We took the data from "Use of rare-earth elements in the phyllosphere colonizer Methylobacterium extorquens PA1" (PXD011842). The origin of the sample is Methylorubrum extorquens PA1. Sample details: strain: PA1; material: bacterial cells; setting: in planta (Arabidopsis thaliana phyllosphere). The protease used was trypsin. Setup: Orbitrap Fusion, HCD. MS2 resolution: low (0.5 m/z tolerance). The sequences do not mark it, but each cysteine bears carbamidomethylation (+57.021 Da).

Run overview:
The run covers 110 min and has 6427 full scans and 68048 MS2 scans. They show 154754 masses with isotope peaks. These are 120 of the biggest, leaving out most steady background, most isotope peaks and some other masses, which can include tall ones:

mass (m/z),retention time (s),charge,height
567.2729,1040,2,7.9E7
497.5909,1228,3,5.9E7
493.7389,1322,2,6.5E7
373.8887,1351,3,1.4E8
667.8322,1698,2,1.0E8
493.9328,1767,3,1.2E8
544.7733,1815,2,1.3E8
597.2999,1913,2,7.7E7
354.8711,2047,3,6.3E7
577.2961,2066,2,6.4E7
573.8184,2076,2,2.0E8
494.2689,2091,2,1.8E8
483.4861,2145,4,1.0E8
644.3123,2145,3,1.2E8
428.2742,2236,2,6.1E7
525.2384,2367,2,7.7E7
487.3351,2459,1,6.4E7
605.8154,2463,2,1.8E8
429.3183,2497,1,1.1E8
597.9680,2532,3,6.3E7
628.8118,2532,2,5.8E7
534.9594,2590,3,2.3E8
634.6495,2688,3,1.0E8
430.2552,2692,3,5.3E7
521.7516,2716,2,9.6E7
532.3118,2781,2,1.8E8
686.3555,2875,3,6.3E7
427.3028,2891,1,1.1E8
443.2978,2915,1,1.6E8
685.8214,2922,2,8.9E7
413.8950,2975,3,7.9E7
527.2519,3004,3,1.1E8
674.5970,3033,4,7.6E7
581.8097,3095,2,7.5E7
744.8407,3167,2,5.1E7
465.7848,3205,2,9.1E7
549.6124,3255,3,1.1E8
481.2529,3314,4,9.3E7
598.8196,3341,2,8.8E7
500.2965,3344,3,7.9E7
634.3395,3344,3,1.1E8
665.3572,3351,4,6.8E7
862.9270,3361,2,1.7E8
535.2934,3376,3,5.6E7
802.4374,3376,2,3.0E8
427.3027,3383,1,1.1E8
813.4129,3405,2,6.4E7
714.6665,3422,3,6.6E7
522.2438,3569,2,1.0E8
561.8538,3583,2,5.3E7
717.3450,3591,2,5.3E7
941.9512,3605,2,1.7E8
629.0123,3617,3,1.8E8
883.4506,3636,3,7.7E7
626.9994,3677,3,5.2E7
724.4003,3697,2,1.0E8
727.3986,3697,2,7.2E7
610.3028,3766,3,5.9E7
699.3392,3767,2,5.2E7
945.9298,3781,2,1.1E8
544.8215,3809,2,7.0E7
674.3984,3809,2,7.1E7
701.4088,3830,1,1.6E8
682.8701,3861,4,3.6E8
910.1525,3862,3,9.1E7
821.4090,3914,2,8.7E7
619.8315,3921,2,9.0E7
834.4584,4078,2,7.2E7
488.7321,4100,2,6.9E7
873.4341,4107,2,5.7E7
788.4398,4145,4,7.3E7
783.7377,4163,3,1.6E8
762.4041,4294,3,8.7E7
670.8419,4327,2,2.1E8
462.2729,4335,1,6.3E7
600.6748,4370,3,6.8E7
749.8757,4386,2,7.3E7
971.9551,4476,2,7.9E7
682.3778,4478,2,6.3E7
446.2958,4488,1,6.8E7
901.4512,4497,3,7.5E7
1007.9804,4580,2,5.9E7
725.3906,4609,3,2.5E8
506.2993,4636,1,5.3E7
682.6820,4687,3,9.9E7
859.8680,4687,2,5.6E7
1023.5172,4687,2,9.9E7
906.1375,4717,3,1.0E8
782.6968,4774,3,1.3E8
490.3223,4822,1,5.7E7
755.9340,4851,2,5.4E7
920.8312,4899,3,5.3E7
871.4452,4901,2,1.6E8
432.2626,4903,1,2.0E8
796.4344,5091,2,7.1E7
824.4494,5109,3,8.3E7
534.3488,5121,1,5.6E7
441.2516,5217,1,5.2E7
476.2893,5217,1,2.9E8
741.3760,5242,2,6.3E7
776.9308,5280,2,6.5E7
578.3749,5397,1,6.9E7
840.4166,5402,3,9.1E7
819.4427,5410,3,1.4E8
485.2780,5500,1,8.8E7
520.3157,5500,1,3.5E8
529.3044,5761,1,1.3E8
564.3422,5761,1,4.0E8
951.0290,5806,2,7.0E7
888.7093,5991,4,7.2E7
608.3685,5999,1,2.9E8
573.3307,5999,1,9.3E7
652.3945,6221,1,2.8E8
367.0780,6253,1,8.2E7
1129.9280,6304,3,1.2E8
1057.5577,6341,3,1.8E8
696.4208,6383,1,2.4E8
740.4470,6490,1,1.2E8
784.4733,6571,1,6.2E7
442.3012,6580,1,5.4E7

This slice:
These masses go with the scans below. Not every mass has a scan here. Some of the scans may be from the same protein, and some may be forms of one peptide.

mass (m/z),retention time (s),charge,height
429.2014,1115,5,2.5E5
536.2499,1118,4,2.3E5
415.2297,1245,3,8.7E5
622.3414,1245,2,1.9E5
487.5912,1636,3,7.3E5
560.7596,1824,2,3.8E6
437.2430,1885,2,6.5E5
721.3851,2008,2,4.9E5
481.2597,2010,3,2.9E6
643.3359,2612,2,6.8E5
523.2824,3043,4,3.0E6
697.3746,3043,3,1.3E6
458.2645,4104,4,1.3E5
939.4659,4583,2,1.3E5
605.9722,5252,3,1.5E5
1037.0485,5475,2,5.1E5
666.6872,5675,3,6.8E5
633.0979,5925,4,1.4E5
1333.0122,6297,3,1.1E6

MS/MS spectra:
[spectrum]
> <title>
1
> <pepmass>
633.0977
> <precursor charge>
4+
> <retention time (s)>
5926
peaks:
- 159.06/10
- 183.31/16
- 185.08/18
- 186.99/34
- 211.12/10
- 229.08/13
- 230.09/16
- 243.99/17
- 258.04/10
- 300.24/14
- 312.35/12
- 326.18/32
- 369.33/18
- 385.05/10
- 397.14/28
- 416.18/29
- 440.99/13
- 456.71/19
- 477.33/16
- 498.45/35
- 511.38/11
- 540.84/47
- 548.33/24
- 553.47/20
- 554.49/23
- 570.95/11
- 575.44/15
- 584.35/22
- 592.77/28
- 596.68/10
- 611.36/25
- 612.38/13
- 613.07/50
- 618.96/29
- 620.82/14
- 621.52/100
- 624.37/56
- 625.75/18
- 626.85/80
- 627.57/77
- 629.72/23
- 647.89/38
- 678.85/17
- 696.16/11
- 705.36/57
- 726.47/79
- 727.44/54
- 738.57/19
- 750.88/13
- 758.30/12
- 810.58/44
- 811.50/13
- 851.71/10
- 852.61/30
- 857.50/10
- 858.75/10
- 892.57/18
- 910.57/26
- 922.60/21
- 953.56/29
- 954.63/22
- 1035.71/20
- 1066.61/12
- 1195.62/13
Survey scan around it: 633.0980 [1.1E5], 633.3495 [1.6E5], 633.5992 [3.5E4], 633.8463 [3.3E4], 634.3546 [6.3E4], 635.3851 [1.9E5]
Peaks accounted for: [(416.18, "y4"), (553.47, "y5"), (624.37, "y6"), (369.33, "y7 2+"), (852.61, "y8"), (953.56, "y9"), (477.33, "y9 2+"), (1066.61, "y10"), (1195.62, "y11"), (647.89, "y12 2+"), (705.36, "y13 2+"), (810.58, "y15 2+"), (540.84, "y15 3+"), (498.45, "b4"), (611.36, "b5"), (726.47, "b6"), (910.57, "b8"), (229.08, "y2-NH3"), (892.57, "b8-H2O"), (612.38, "b5 13C"), (954.63, "y9 13C")]
Top candidate: RLDLLDPSPLDVEITDIAHGLAR
Confidence: almost certain
Also possible: none

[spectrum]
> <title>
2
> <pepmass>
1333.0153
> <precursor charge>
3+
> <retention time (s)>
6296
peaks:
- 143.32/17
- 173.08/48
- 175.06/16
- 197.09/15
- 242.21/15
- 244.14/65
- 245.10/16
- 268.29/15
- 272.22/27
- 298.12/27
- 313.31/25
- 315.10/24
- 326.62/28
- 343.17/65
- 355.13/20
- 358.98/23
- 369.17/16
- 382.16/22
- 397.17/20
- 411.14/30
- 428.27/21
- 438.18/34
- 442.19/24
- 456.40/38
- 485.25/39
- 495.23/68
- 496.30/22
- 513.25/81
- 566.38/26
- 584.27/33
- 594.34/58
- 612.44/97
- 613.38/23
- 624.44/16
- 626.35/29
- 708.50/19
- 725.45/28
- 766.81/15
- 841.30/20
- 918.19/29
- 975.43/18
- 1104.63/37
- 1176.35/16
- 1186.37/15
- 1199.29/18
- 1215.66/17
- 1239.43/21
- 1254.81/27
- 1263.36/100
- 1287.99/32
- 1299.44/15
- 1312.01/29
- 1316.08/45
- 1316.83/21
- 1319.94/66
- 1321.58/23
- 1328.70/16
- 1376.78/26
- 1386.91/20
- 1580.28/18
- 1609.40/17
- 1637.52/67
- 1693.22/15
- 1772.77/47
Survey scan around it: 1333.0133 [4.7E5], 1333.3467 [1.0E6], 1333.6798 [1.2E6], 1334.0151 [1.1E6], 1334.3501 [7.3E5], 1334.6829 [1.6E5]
Peaks accounted for: [(175.06, "y1"), (1376.78, "y25 2+"), (918.19, "y25 3+"), (1693.22, "y32 2+"), (1299.44, "y38 3+"), (173.08, "b2"), (244.14, "b3"), (343.17, "b4"), (456.40, "b5"), (513.25, "b6"), (612.44, "b7"), (725.45, "b8"), (438.18, "b5-H2O"), (594.34, "b7-H2O"), (428.27, "a5"), (613.38, "b7 13C")]
Top candidate: TAAVLGVIGGSGVYDLPGLEDVREEAITSPWGEPSDALR
Confidence: highly likely
Also possible: none

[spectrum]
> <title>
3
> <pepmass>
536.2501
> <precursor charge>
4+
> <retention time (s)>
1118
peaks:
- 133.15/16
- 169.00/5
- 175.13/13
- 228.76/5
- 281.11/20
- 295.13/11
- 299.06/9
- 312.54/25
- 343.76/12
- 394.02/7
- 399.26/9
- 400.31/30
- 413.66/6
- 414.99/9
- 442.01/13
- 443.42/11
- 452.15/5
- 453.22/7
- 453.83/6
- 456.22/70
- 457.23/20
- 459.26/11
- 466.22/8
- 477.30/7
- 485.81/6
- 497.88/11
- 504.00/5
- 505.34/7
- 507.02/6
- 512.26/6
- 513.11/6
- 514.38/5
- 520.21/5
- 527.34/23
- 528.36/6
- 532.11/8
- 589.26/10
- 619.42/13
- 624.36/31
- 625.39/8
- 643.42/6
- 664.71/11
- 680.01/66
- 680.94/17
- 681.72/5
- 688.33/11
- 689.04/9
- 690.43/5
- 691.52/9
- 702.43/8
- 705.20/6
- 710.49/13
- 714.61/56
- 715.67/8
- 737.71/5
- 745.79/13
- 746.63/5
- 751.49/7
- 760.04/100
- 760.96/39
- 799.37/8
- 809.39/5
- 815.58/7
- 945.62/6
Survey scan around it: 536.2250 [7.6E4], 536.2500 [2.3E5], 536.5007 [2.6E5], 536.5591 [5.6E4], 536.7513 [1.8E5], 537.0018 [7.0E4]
Peaks accounted for: [(175.13, "y1"), (399.26, "y3"), (456.22, "y4"), (228.76, "y4 2+"), (527.34, "y5"), (624.36, "y6"), (400.31, "y10 3+"), (664.71, "y11 2+"), (443.42, "y11 3+"), (589.26, "b5"), (343.76, "b6 2+"), (680.01, "b11 2+"), (760.04, "b12 2+"), (799.37, "b13-H2O 2+"), (295.13, "y2-NH3 or b5 2+"), (532.11, "precursor-H2O 4+"), (457.23, "y4 13C"), (528.36, "y5 13C"), (625.39, "y6 13C")]
Top candidate: VARDFPEEREECPAGSHR
Confidence: almost certain
Also possible: none

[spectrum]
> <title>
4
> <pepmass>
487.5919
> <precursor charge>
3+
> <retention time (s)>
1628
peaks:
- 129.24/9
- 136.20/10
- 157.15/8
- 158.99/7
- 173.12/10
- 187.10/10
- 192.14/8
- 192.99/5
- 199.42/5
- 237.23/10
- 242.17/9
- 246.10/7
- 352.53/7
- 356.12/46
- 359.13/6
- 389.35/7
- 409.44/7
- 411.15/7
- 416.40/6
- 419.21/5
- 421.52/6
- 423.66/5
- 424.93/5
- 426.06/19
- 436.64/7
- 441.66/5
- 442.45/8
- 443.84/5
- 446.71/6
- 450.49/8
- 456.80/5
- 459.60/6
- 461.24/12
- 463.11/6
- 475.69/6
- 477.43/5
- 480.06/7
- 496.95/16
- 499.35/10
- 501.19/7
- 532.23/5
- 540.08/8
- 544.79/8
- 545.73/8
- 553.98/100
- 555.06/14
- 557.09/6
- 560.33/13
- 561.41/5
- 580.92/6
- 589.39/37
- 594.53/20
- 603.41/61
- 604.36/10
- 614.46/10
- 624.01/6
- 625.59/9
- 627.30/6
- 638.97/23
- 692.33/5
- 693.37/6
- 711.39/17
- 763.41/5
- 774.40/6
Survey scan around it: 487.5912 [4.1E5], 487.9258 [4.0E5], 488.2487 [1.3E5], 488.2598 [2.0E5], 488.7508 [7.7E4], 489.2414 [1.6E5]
Peaks accounted for: none made
Top candidate: no peptide assigned

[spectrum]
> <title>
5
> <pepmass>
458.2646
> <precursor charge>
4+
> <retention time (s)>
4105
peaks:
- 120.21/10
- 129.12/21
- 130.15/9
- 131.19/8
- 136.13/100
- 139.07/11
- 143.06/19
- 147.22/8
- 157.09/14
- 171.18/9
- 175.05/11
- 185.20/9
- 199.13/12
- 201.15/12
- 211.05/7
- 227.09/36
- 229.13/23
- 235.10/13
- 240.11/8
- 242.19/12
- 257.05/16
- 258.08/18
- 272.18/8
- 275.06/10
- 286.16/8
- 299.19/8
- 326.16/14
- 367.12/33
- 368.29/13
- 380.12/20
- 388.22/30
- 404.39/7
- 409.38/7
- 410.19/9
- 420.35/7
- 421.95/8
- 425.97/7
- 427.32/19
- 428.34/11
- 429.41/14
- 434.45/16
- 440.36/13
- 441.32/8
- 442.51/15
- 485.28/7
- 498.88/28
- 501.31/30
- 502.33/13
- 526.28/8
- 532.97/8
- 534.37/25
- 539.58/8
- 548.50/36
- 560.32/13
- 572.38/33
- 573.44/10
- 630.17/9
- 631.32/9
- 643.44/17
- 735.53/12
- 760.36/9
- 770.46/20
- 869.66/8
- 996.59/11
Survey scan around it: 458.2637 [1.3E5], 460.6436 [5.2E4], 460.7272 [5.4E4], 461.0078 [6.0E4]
Peaks accounted for: [(147.22, "y1"), (275.06, "y2"), (388.22, "y3"), (501.31, "y4"), (572.38, "y5"), (735.53, "y6"), (299.19, "b3"), (427.32, "b4"), (770.46, "b7"), (434.45, "b8 2+"), (996.59, "b9"), (498.88, "b9 2+"), (548.50, "b10 2+"), (630.17, "b11 2+"), (420.35, "b11 3+"), (129.12, "y1-H2O"), (409.38, "b4-H2O"), (136.13, "imm Y"), (502.33, "y4 13C"), (573.44, "y5 13C")]
Top candidate: KGLKDDLPEVYAILQK
Confidence: almost certain
Also possible: none

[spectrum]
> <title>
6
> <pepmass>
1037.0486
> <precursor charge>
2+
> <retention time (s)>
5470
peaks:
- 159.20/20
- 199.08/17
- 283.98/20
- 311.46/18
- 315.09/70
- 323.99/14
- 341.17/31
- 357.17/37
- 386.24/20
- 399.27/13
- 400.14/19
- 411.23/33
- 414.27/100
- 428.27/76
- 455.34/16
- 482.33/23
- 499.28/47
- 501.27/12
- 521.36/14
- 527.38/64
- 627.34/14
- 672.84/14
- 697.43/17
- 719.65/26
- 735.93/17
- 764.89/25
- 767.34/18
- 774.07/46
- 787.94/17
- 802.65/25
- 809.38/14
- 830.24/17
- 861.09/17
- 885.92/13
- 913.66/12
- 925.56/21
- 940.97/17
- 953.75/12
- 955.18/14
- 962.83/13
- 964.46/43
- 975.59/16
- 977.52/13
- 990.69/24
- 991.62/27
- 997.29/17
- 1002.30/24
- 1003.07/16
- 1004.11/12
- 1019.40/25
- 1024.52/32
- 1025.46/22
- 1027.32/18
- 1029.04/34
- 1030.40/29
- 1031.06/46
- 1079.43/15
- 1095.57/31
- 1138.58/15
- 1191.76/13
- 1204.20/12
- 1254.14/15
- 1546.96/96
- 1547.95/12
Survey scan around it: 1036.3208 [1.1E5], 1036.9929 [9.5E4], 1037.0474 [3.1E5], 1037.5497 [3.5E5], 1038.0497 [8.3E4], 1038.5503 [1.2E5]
Peaks accounted for: [(990.69, "y9"), (1546.96, "y15"), (774.07, "y15 2+"), (357.17, "b3"), (428.27, "b4"), (527.38, "b5"), (499.28, "a5"), (159.20, "imm W"), (1547.95, "y15 13C")]
Top candidate: IGWAVPATSSLNSIEDLATK
Confidence: about even
Also possible: none

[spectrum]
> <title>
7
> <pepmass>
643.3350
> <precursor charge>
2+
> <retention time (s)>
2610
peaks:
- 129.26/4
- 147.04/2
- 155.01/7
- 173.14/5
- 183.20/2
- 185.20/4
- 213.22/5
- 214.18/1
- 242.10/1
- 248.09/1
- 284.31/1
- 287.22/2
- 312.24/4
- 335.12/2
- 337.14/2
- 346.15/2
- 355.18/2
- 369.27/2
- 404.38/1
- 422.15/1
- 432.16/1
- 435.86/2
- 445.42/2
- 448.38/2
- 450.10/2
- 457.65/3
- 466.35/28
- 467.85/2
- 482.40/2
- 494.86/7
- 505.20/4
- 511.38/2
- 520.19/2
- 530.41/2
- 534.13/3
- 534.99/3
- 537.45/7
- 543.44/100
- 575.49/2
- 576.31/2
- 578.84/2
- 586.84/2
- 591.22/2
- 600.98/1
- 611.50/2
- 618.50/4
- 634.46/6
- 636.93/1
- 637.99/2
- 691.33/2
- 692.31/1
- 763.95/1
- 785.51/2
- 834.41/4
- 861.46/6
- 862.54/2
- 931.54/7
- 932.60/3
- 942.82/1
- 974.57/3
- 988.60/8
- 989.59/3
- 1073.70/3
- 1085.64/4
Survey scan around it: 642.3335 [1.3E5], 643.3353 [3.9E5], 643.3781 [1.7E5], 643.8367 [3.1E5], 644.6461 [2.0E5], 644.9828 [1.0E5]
Peaks accounted for: [(147.04, "y1"), (335.12, "y3"), (448.38, "y4"), (505.20, "y5"), (618.50, "y6"), (834.41, "y8"), (931.54, "y9"), (466.35, "y9 2+"), (988.60, "y10"), (494.86, "y10 2+"), (1085.64, "y11"), (543.44, "y11 2+"), (578.84, "y12 2+"), (129.26, "y1-H2O"), (183.20, "b2-H2O"), (173.14, "a2"), (634.46, "precursor-H2O 2+"), (932.60, "y9 13C"), (989.59, "y10 13C")]
Top candidate: EAPGPSEIGLSTK
Confidence: almost certain
Also possible: none

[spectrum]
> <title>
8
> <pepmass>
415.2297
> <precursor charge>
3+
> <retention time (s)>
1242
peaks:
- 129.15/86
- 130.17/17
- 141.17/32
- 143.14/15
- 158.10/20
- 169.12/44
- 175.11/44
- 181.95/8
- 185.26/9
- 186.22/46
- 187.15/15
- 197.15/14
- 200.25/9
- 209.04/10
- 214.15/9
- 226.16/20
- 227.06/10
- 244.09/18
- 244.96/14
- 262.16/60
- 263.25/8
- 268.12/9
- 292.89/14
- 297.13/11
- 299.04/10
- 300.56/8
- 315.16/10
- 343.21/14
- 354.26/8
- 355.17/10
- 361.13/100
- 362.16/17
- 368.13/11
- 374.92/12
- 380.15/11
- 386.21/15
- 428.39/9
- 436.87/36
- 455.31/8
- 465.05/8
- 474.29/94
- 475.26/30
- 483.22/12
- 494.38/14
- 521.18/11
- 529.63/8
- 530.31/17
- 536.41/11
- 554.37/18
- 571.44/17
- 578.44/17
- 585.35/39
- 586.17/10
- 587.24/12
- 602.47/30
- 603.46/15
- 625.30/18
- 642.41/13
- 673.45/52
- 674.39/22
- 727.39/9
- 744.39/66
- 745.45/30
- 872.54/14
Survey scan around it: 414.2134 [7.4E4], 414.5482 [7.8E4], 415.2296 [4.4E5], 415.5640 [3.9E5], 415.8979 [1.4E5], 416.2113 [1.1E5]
Peaks accounted for: [(175.11, "y1"), (262.16, "y2"), (361.13, "y3"), (474.29, "y4"), (602.47, "y5"), (673.45, "y6"), (744.39, "y7"), (872.54, "y8"), (436.87, "y8 2+"), (494.38, "y9 2+"), (529.63, "y10 2+"), (186.22, "b2"), (571.44, "b6"), (642.41, "b7"), (343.21, "y3-H2O"), (169.12, "b2-NH3"), (354.26, "b4-H2O"), (355.17, "b4-NH3"), (158.10, "a2 or y1-NH3"), (362.16, "y3 13C"), (475.26, "y4 13C"), (603.46, "y5 13C"), (674.39, "y6 13C"), (745.45, "y7 13C")]
Top candidate: ANADKAAQLVSR
Confidence: almost certain
Also possible: none

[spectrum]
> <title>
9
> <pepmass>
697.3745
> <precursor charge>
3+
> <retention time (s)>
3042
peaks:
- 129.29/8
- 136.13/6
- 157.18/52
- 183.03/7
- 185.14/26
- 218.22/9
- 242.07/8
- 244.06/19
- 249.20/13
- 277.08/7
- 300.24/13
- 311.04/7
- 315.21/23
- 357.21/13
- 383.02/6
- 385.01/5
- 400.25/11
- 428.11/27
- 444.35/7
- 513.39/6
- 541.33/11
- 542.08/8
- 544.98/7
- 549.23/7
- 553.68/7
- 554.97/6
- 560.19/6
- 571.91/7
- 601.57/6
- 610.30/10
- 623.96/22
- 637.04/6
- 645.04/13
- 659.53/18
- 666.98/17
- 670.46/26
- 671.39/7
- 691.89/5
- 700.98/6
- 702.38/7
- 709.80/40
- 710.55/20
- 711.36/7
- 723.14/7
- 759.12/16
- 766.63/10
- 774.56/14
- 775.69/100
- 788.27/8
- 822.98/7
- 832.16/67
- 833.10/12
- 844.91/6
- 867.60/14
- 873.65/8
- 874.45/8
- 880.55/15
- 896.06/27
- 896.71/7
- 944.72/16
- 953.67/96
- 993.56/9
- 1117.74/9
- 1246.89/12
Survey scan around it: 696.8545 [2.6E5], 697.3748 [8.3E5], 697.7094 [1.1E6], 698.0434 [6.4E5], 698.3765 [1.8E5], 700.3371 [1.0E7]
Peaks accounted for: [(218.22, "y2"), (444.35, "y4"), (670.46, "y6"), (623.96, "y11 2+"), (659.53, "y12 2+"), (709.80, "y13 2+"), (775.69, "y14 2+"), (832.16, "y15 2+"), (867.60, "y16 2+"), (896.06, "y17 2+"), (953.67, "y18 2+"), (185.14, "b2"), (300.24, "b3"), (357.21, "b4"), (428.11, "b5"), (541.33, "b6"), (880.55, "b17 2+"), (700.98, "y13-H2O 2+"), (766.63, "y14-H2O 2+"), (822.98, "y15-H2O 2+"), (944.72, "y18-H2O 2+"), (157.18, "a2"), (400.25, "a5"), (513.39, "a6"), (671.39, "y6 13C")]
Top candidate: ALDGAIMTAPAHRDPELLAK
Confidence: almost certain
Also possible: none

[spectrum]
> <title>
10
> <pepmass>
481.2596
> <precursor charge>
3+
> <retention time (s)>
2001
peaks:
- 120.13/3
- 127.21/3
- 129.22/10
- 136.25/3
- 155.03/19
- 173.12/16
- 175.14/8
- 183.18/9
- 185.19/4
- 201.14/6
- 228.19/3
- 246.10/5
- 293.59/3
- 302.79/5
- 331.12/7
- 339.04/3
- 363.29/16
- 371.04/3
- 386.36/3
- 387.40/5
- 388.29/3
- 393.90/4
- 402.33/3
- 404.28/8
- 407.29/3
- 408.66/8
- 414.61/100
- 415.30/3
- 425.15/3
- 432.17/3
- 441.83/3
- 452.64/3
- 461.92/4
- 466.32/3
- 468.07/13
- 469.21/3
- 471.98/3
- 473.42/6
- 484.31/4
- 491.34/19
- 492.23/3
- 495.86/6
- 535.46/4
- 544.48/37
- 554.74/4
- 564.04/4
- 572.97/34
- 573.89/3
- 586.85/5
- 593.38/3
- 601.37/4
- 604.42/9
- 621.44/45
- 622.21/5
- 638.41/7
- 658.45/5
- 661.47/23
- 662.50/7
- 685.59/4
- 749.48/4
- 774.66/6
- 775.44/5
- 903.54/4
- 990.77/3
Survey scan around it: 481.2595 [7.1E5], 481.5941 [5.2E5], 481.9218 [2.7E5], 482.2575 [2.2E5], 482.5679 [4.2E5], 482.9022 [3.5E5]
Relative to scan 7, this peptide measures about 156.10 Da heavier. Moved by the same mass, divided by the ion's charge: that scan's y3 to 491.34 (y4 here), y4 to 604.42 (y5 here), y5 to 661.47 (y6 here), y6 to 774.66 (y7 here), y9 2+ to 544.48 (y10 2+ here).
Peaks accounted for: [(175.14, "y1"), (404.28, "y3"), (491.34, "y4"), (604.42, "y5"), (661.47, "y6"), (774.66, "y7"), (903.54, "y8"), (495.86, "y9 2+"), (544.48, "y10 2+"), (363.29, "y10 3+"), (572.97, "y11 2+"), (621.44, "y12 2+"), (414.61, "y12 3+"), (201.14, "b2"), (386.36, "y3-H2O"), (473.42, "y4-H2O"), (183.18, "b2-H2O"), (173.12, "a2"), (492.23, "y4 13C"), (662.50, "y6 13C")]
Top candidate: EAPGPSEIGLSTKR
Confidence: almost certain
Also possible: none

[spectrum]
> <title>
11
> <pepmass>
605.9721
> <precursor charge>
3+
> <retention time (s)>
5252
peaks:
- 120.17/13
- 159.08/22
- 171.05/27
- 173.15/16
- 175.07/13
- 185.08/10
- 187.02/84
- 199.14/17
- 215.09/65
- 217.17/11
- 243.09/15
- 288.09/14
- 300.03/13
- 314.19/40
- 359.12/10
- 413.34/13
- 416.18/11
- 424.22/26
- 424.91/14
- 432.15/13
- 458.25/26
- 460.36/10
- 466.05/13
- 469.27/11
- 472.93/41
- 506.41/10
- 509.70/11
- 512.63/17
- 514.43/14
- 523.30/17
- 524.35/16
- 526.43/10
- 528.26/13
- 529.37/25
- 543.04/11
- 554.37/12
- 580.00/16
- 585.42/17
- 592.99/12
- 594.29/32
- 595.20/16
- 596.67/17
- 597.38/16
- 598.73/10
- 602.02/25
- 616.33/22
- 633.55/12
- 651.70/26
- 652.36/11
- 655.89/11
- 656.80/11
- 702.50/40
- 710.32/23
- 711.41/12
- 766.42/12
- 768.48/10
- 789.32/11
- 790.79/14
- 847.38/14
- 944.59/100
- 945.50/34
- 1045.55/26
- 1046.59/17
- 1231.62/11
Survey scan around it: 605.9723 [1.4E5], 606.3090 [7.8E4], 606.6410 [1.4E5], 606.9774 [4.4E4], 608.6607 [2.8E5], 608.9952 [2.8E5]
Peaks accounted for: [(175.07, "y1"), (710.32, "y5"), (847.38, "y6"), (424.22, "y6 2+"), (944.59, "y7"), (472.93, "y7 2+"), (1045.55, "y8"), (523.30, "y8 2+"), (1231.62, "y9"), (616.33, "y9 2+"), (651.70, "y10 2+"), (702.50, "y11 2+"), (215.09, "b2"), (314.19, "b3"), (413.34, "b4"), (585.42, "b6"), (187.02, "a2"), (514.43, "b5 or y8-H2O 2+"), (120.17, "imm F"), (159.08, "imm W"), (711.41, "y5 13C"), (945.50, "y7 13C"), (1046.59, "y8 13C")]
Top candidate: DVVVTAWTPHWMFAR
Confidence: almost certain
Also possible: none

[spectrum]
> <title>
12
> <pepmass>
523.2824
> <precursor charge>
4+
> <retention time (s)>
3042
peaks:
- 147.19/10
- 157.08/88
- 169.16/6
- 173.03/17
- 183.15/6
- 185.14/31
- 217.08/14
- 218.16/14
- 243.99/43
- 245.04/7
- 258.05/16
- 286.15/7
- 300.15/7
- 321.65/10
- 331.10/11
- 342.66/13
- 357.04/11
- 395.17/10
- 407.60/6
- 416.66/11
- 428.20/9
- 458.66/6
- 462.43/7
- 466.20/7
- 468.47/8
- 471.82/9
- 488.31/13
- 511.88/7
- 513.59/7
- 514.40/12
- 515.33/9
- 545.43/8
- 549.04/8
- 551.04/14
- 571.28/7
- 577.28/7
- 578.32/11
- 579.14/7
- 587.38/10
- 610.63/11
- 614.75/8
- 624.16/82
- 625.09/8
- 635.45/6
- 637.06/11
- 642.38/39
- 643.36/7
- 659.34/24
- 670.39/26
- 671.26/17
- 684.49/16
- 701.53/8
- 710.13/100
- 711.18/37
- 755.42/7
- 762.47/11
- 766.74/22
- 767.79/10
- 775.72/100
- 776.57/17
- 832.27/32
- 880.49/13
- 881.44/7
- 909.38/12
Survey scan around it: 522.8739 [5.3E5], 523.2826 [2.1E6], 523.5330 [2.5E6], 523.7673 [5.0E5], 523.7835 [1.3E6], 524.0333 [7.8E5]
The same neutral mass as scan 9, at another charge and at about the same time. The peaks in common include scan 9's b17 2+, y2, y6, y11 2+, y12 2+, y13 2+, y14 2+ and y15 2+.
Peaks accounted for: [(147.19, "y1"), (218.16, "y2"), (331.10, "y3"), (670.39, "y6"), (624.16, "y11 2+"), (659.34, "y12 2+"), (710.13, "y13 2+"), (775.72, "y14 2+"), (832.27, "y15 2+"), (185.14, "b2"), (300.15, "b3"), (357.04, "b4"), (428.20, "b5"), (880.49, "b17 2+"), (755.42, "b8-H2O"), (157.08, "a2")]
Top candidate: ALDGAIMTAPAHRDPELLAK
Confidence: almost certain
Also possible: none

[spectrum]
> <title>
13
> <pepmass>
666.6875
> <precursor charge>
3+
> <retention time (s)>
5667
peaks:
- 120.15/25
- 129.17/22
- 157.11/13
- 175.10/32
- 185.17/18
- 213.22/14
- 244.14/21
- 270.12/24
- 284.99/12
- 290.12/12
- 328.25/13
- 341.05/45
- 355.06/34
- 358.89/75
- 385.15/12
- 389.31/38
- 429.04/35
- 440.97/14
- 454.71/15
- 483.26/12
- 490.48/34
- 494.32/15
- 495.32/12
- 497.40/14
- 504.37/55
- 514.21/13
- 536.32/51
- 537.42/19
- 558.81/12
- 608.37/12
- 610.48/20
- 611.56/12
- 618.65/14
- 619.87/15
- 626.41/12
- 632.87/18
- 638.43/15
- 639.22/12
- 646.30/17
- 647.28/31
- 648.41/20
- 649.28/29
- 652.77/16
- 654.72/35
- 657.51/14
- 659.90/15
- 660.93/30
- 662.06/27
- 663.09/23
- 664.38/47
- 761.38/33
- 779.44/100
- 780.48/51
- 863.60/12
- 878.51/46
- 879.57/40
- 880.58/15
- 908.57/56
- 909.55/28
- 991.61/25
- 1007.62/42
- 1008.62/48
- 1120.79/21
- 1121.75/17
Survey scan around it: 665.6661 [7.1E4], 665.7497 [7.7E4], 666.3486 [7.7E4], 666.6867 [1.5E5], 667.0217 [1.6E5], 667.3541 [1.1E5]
Peaks accounted for: [(175.10, "y1"), (290.12, "y2"), (389.31, "y3"), (536.32, "y4"), (664.38, "y5"), (779.44, "y6"), (878.51, "y7"), (991.61, "y8"), (244.14, "b2"), (494.32, "b4"), (761.38, "b7"), (908.57, "b8"), (454.71, "b8 2+"), (1007.62, "b9"), (504.37, "b9 2+"), (1120.79, "b10"), (610.48, "b11 2+ or y10-H2O 2+"), (660.93, "precursor-H2O 3+"), (120.15, "imm F"), (537.42, "y4 13C"), (780.48, "y6 13C"), (909.55, "b8 13C"), (1121.75, "b10 13C")]
Top candidate: NELHPGLFVLVDQFVDR
Confidence: almost certain
Also possible: none

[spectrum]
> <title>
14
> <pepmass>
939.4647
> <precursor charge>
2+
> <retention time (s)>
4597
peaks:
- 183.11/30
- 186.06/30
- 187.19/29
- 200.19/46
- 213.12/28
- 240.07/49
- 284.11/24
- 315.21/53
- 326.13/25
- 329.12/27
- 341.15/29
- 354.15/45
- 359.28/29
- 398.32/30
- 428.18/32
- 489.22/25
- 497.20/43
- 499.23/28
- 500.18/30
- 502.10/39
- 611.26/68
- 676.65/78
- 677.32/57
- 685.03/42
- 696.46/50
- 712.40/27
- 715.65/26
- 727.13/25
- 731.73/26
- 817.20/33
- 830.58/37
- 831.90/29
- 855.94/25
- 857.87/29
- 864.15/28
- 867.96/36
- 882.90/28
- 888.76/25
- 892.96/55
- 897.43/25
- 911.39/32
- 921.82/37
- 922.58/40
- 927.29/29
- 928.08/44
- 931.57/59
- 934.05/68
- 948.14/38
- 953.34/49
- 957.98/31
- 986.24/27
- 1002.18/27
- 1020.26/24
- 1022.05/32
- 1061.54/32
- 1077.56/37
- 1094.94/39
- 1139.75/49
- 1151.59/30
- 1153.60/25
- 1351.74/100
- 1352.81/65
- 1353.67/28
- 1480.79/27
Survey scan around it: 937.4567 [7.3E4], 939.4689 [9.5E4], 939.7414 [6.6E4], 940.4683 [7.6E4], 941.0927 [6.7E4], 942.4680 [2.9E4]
Peaks accounted for: [(359.28, "y3"), (953.34, "y8"), (1153.60, "y10"), (1351.74, "y12"), (676.65, "y12 2+"), (882.90, "y16 2+"), (213.12, "b2"), (284.11, "b3"), (341.15, "b4"), (499.23, "a5"), (897.43, "a9"), (1352.81, "y12 13C")]
Top candidate: LVAGWPTAEAEACYLAR
Confidence: highly likely
Also possible: none

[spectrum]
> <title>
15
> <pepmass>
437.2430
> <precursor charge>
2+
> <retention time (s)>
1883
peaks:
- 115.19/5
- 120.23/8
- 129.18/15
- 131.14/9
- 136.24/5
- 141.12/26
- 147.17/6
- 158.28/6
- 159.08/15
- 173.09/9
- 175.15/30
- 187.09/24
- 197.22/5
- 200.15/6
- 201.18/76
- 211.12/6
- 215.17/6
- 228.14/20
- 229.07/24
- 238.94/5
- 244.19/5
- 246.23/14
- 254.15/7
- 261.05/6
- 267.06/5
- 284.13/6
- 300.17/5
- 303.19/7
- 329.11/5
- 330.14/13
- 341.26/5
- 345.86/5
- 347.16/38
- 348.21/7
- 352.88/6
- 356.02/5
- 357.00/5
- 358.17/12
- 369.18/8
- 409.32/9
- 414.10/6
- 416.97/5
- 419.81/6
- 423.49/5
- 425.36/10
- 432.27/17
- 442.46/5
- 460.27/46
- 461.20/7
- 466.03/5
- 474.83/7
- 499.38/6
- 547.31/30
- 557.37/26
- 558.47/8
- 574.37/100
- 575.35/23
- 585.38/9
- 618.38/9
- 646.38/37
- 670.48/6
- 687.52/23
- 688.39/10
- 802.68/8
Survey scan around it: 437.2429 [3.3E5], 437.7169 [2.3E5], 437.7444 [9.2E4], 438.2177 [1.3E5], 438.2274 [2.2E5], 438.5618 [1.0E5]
Peaks accounted for: [(175.15, "y1"), (246.23, "y2"), (347.16, "y3"), (460.27, "y4"), (574.37, "y5"), (687.52, "y6"), (187.09, "b2"), (300.17, "b3"), (228.14, "y2-H2O"), (229.07, "y2-NH3"), (330.14, "y3-NH3"), (557.37, "y5-NH3"), (670.48, "y6-NH3"), (159.08, "a2"), (461.20, "y4 13C"), (558.47, "y5-NH3 13C"), (575.35, "y5 13C"), (688.39, "y6 13C")]
Top candidate: ADINLTAR
Confidence: almost certain
Also possible: none

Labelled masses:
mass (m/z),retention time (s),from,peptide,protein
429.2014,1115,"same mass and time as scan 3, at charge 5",VARDFPEEREECPAGSHR,mtnP
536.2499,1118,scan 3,VARDFPEEREECPAGSHR,mtnP
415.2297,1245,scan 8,ANADKAAQLVSR,mtnP
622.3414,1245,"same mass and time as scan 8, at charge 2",ANADKAAQLVSR,mtnP
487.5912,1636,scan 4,unknown,-
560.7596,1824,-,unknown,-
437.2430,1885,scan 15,ADINLTAR,Heme biosynthesis protein HemY (A0A1S1NY36)
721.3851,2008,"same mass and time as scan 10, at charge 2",EAPGPSEIGLSTKR,Uncharacterized protein (B7KS76)
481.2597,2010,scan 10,EAPGPSEIGLSTKR,Uncharacterized protein (B7KS76)
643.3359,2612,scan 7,EAPGPSEIGLSTK,Uncharacterized protein (B7KS76)
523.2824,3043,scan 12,ALDGAIMTAPAHRDPELLAK,mtnP
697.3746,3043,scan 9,ALDGAIMTAPAHRDPELLAK,mtnP
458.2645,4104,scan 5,KGLKDDLPEVYAILQK,Glycine betaine ABC transporter substrate-binding protein (A0AAX3WBN3)
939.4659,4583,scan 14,LVAGWPTAEAEACYLAR,HD family hydrolase (A0AAX3WDH9)
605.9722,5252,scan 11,DVVVTAWTPHWMFAR,Glycine betaine ABC transporter substrate-binding protein (A0AAX3WBN3)
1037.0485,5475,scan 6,IGWAVPATSSLNSIEDLATK (uncertain),"Glycine betaine ABC transporter substrate-binding protein (A0AAX3WBN3), if the peptide is right"
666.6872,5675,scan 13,NELHPGLFVLVDQFVDR,mtnP
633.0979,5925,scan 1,RLDLLDPSPLDVEITDIAHGLAR,HD family hydrolase (A0AAX3WDH9)
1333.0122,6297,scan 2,TAAVLGVIGGSGVYDLPGLEDVREEAITSPWGEPSDALR,mtnP

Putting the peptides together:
- Scans 1 and 14: 2 peptides of HD family hydrolase (KEC54_24095, A0AAX3WDH9, Methylorubrum extorquens). These scans cover residues 23-45 and 184-200 of its 208 residues.
- Scans 2, 3, 8, 9, 12 and 13: 5 peptides of S-methyl-5'-thioadenosine phosphorylase (mtnP, A0A1S1PA46, Methylorubrum extorquens). These scans cover residues 2-40, 94-110 and 231-280 of its 291 residues.
- Scans 5 and 11: 2 peptides of Glycine betaine ABC transporter substrate-binding protein (KEC54_21060, A0AAX3WBN3, Methylorubrum extorquens). These scans cover residues 182-196 and 221-236 of its 278 residues. Scan 6 may belong here too.
- Scans 7 and 10: 2 peptides of Uncharacterized protein (Mchl_3123, B7KS76, Methylorubrum extorquens). These scans cover residues 63-76 of its 76 residues.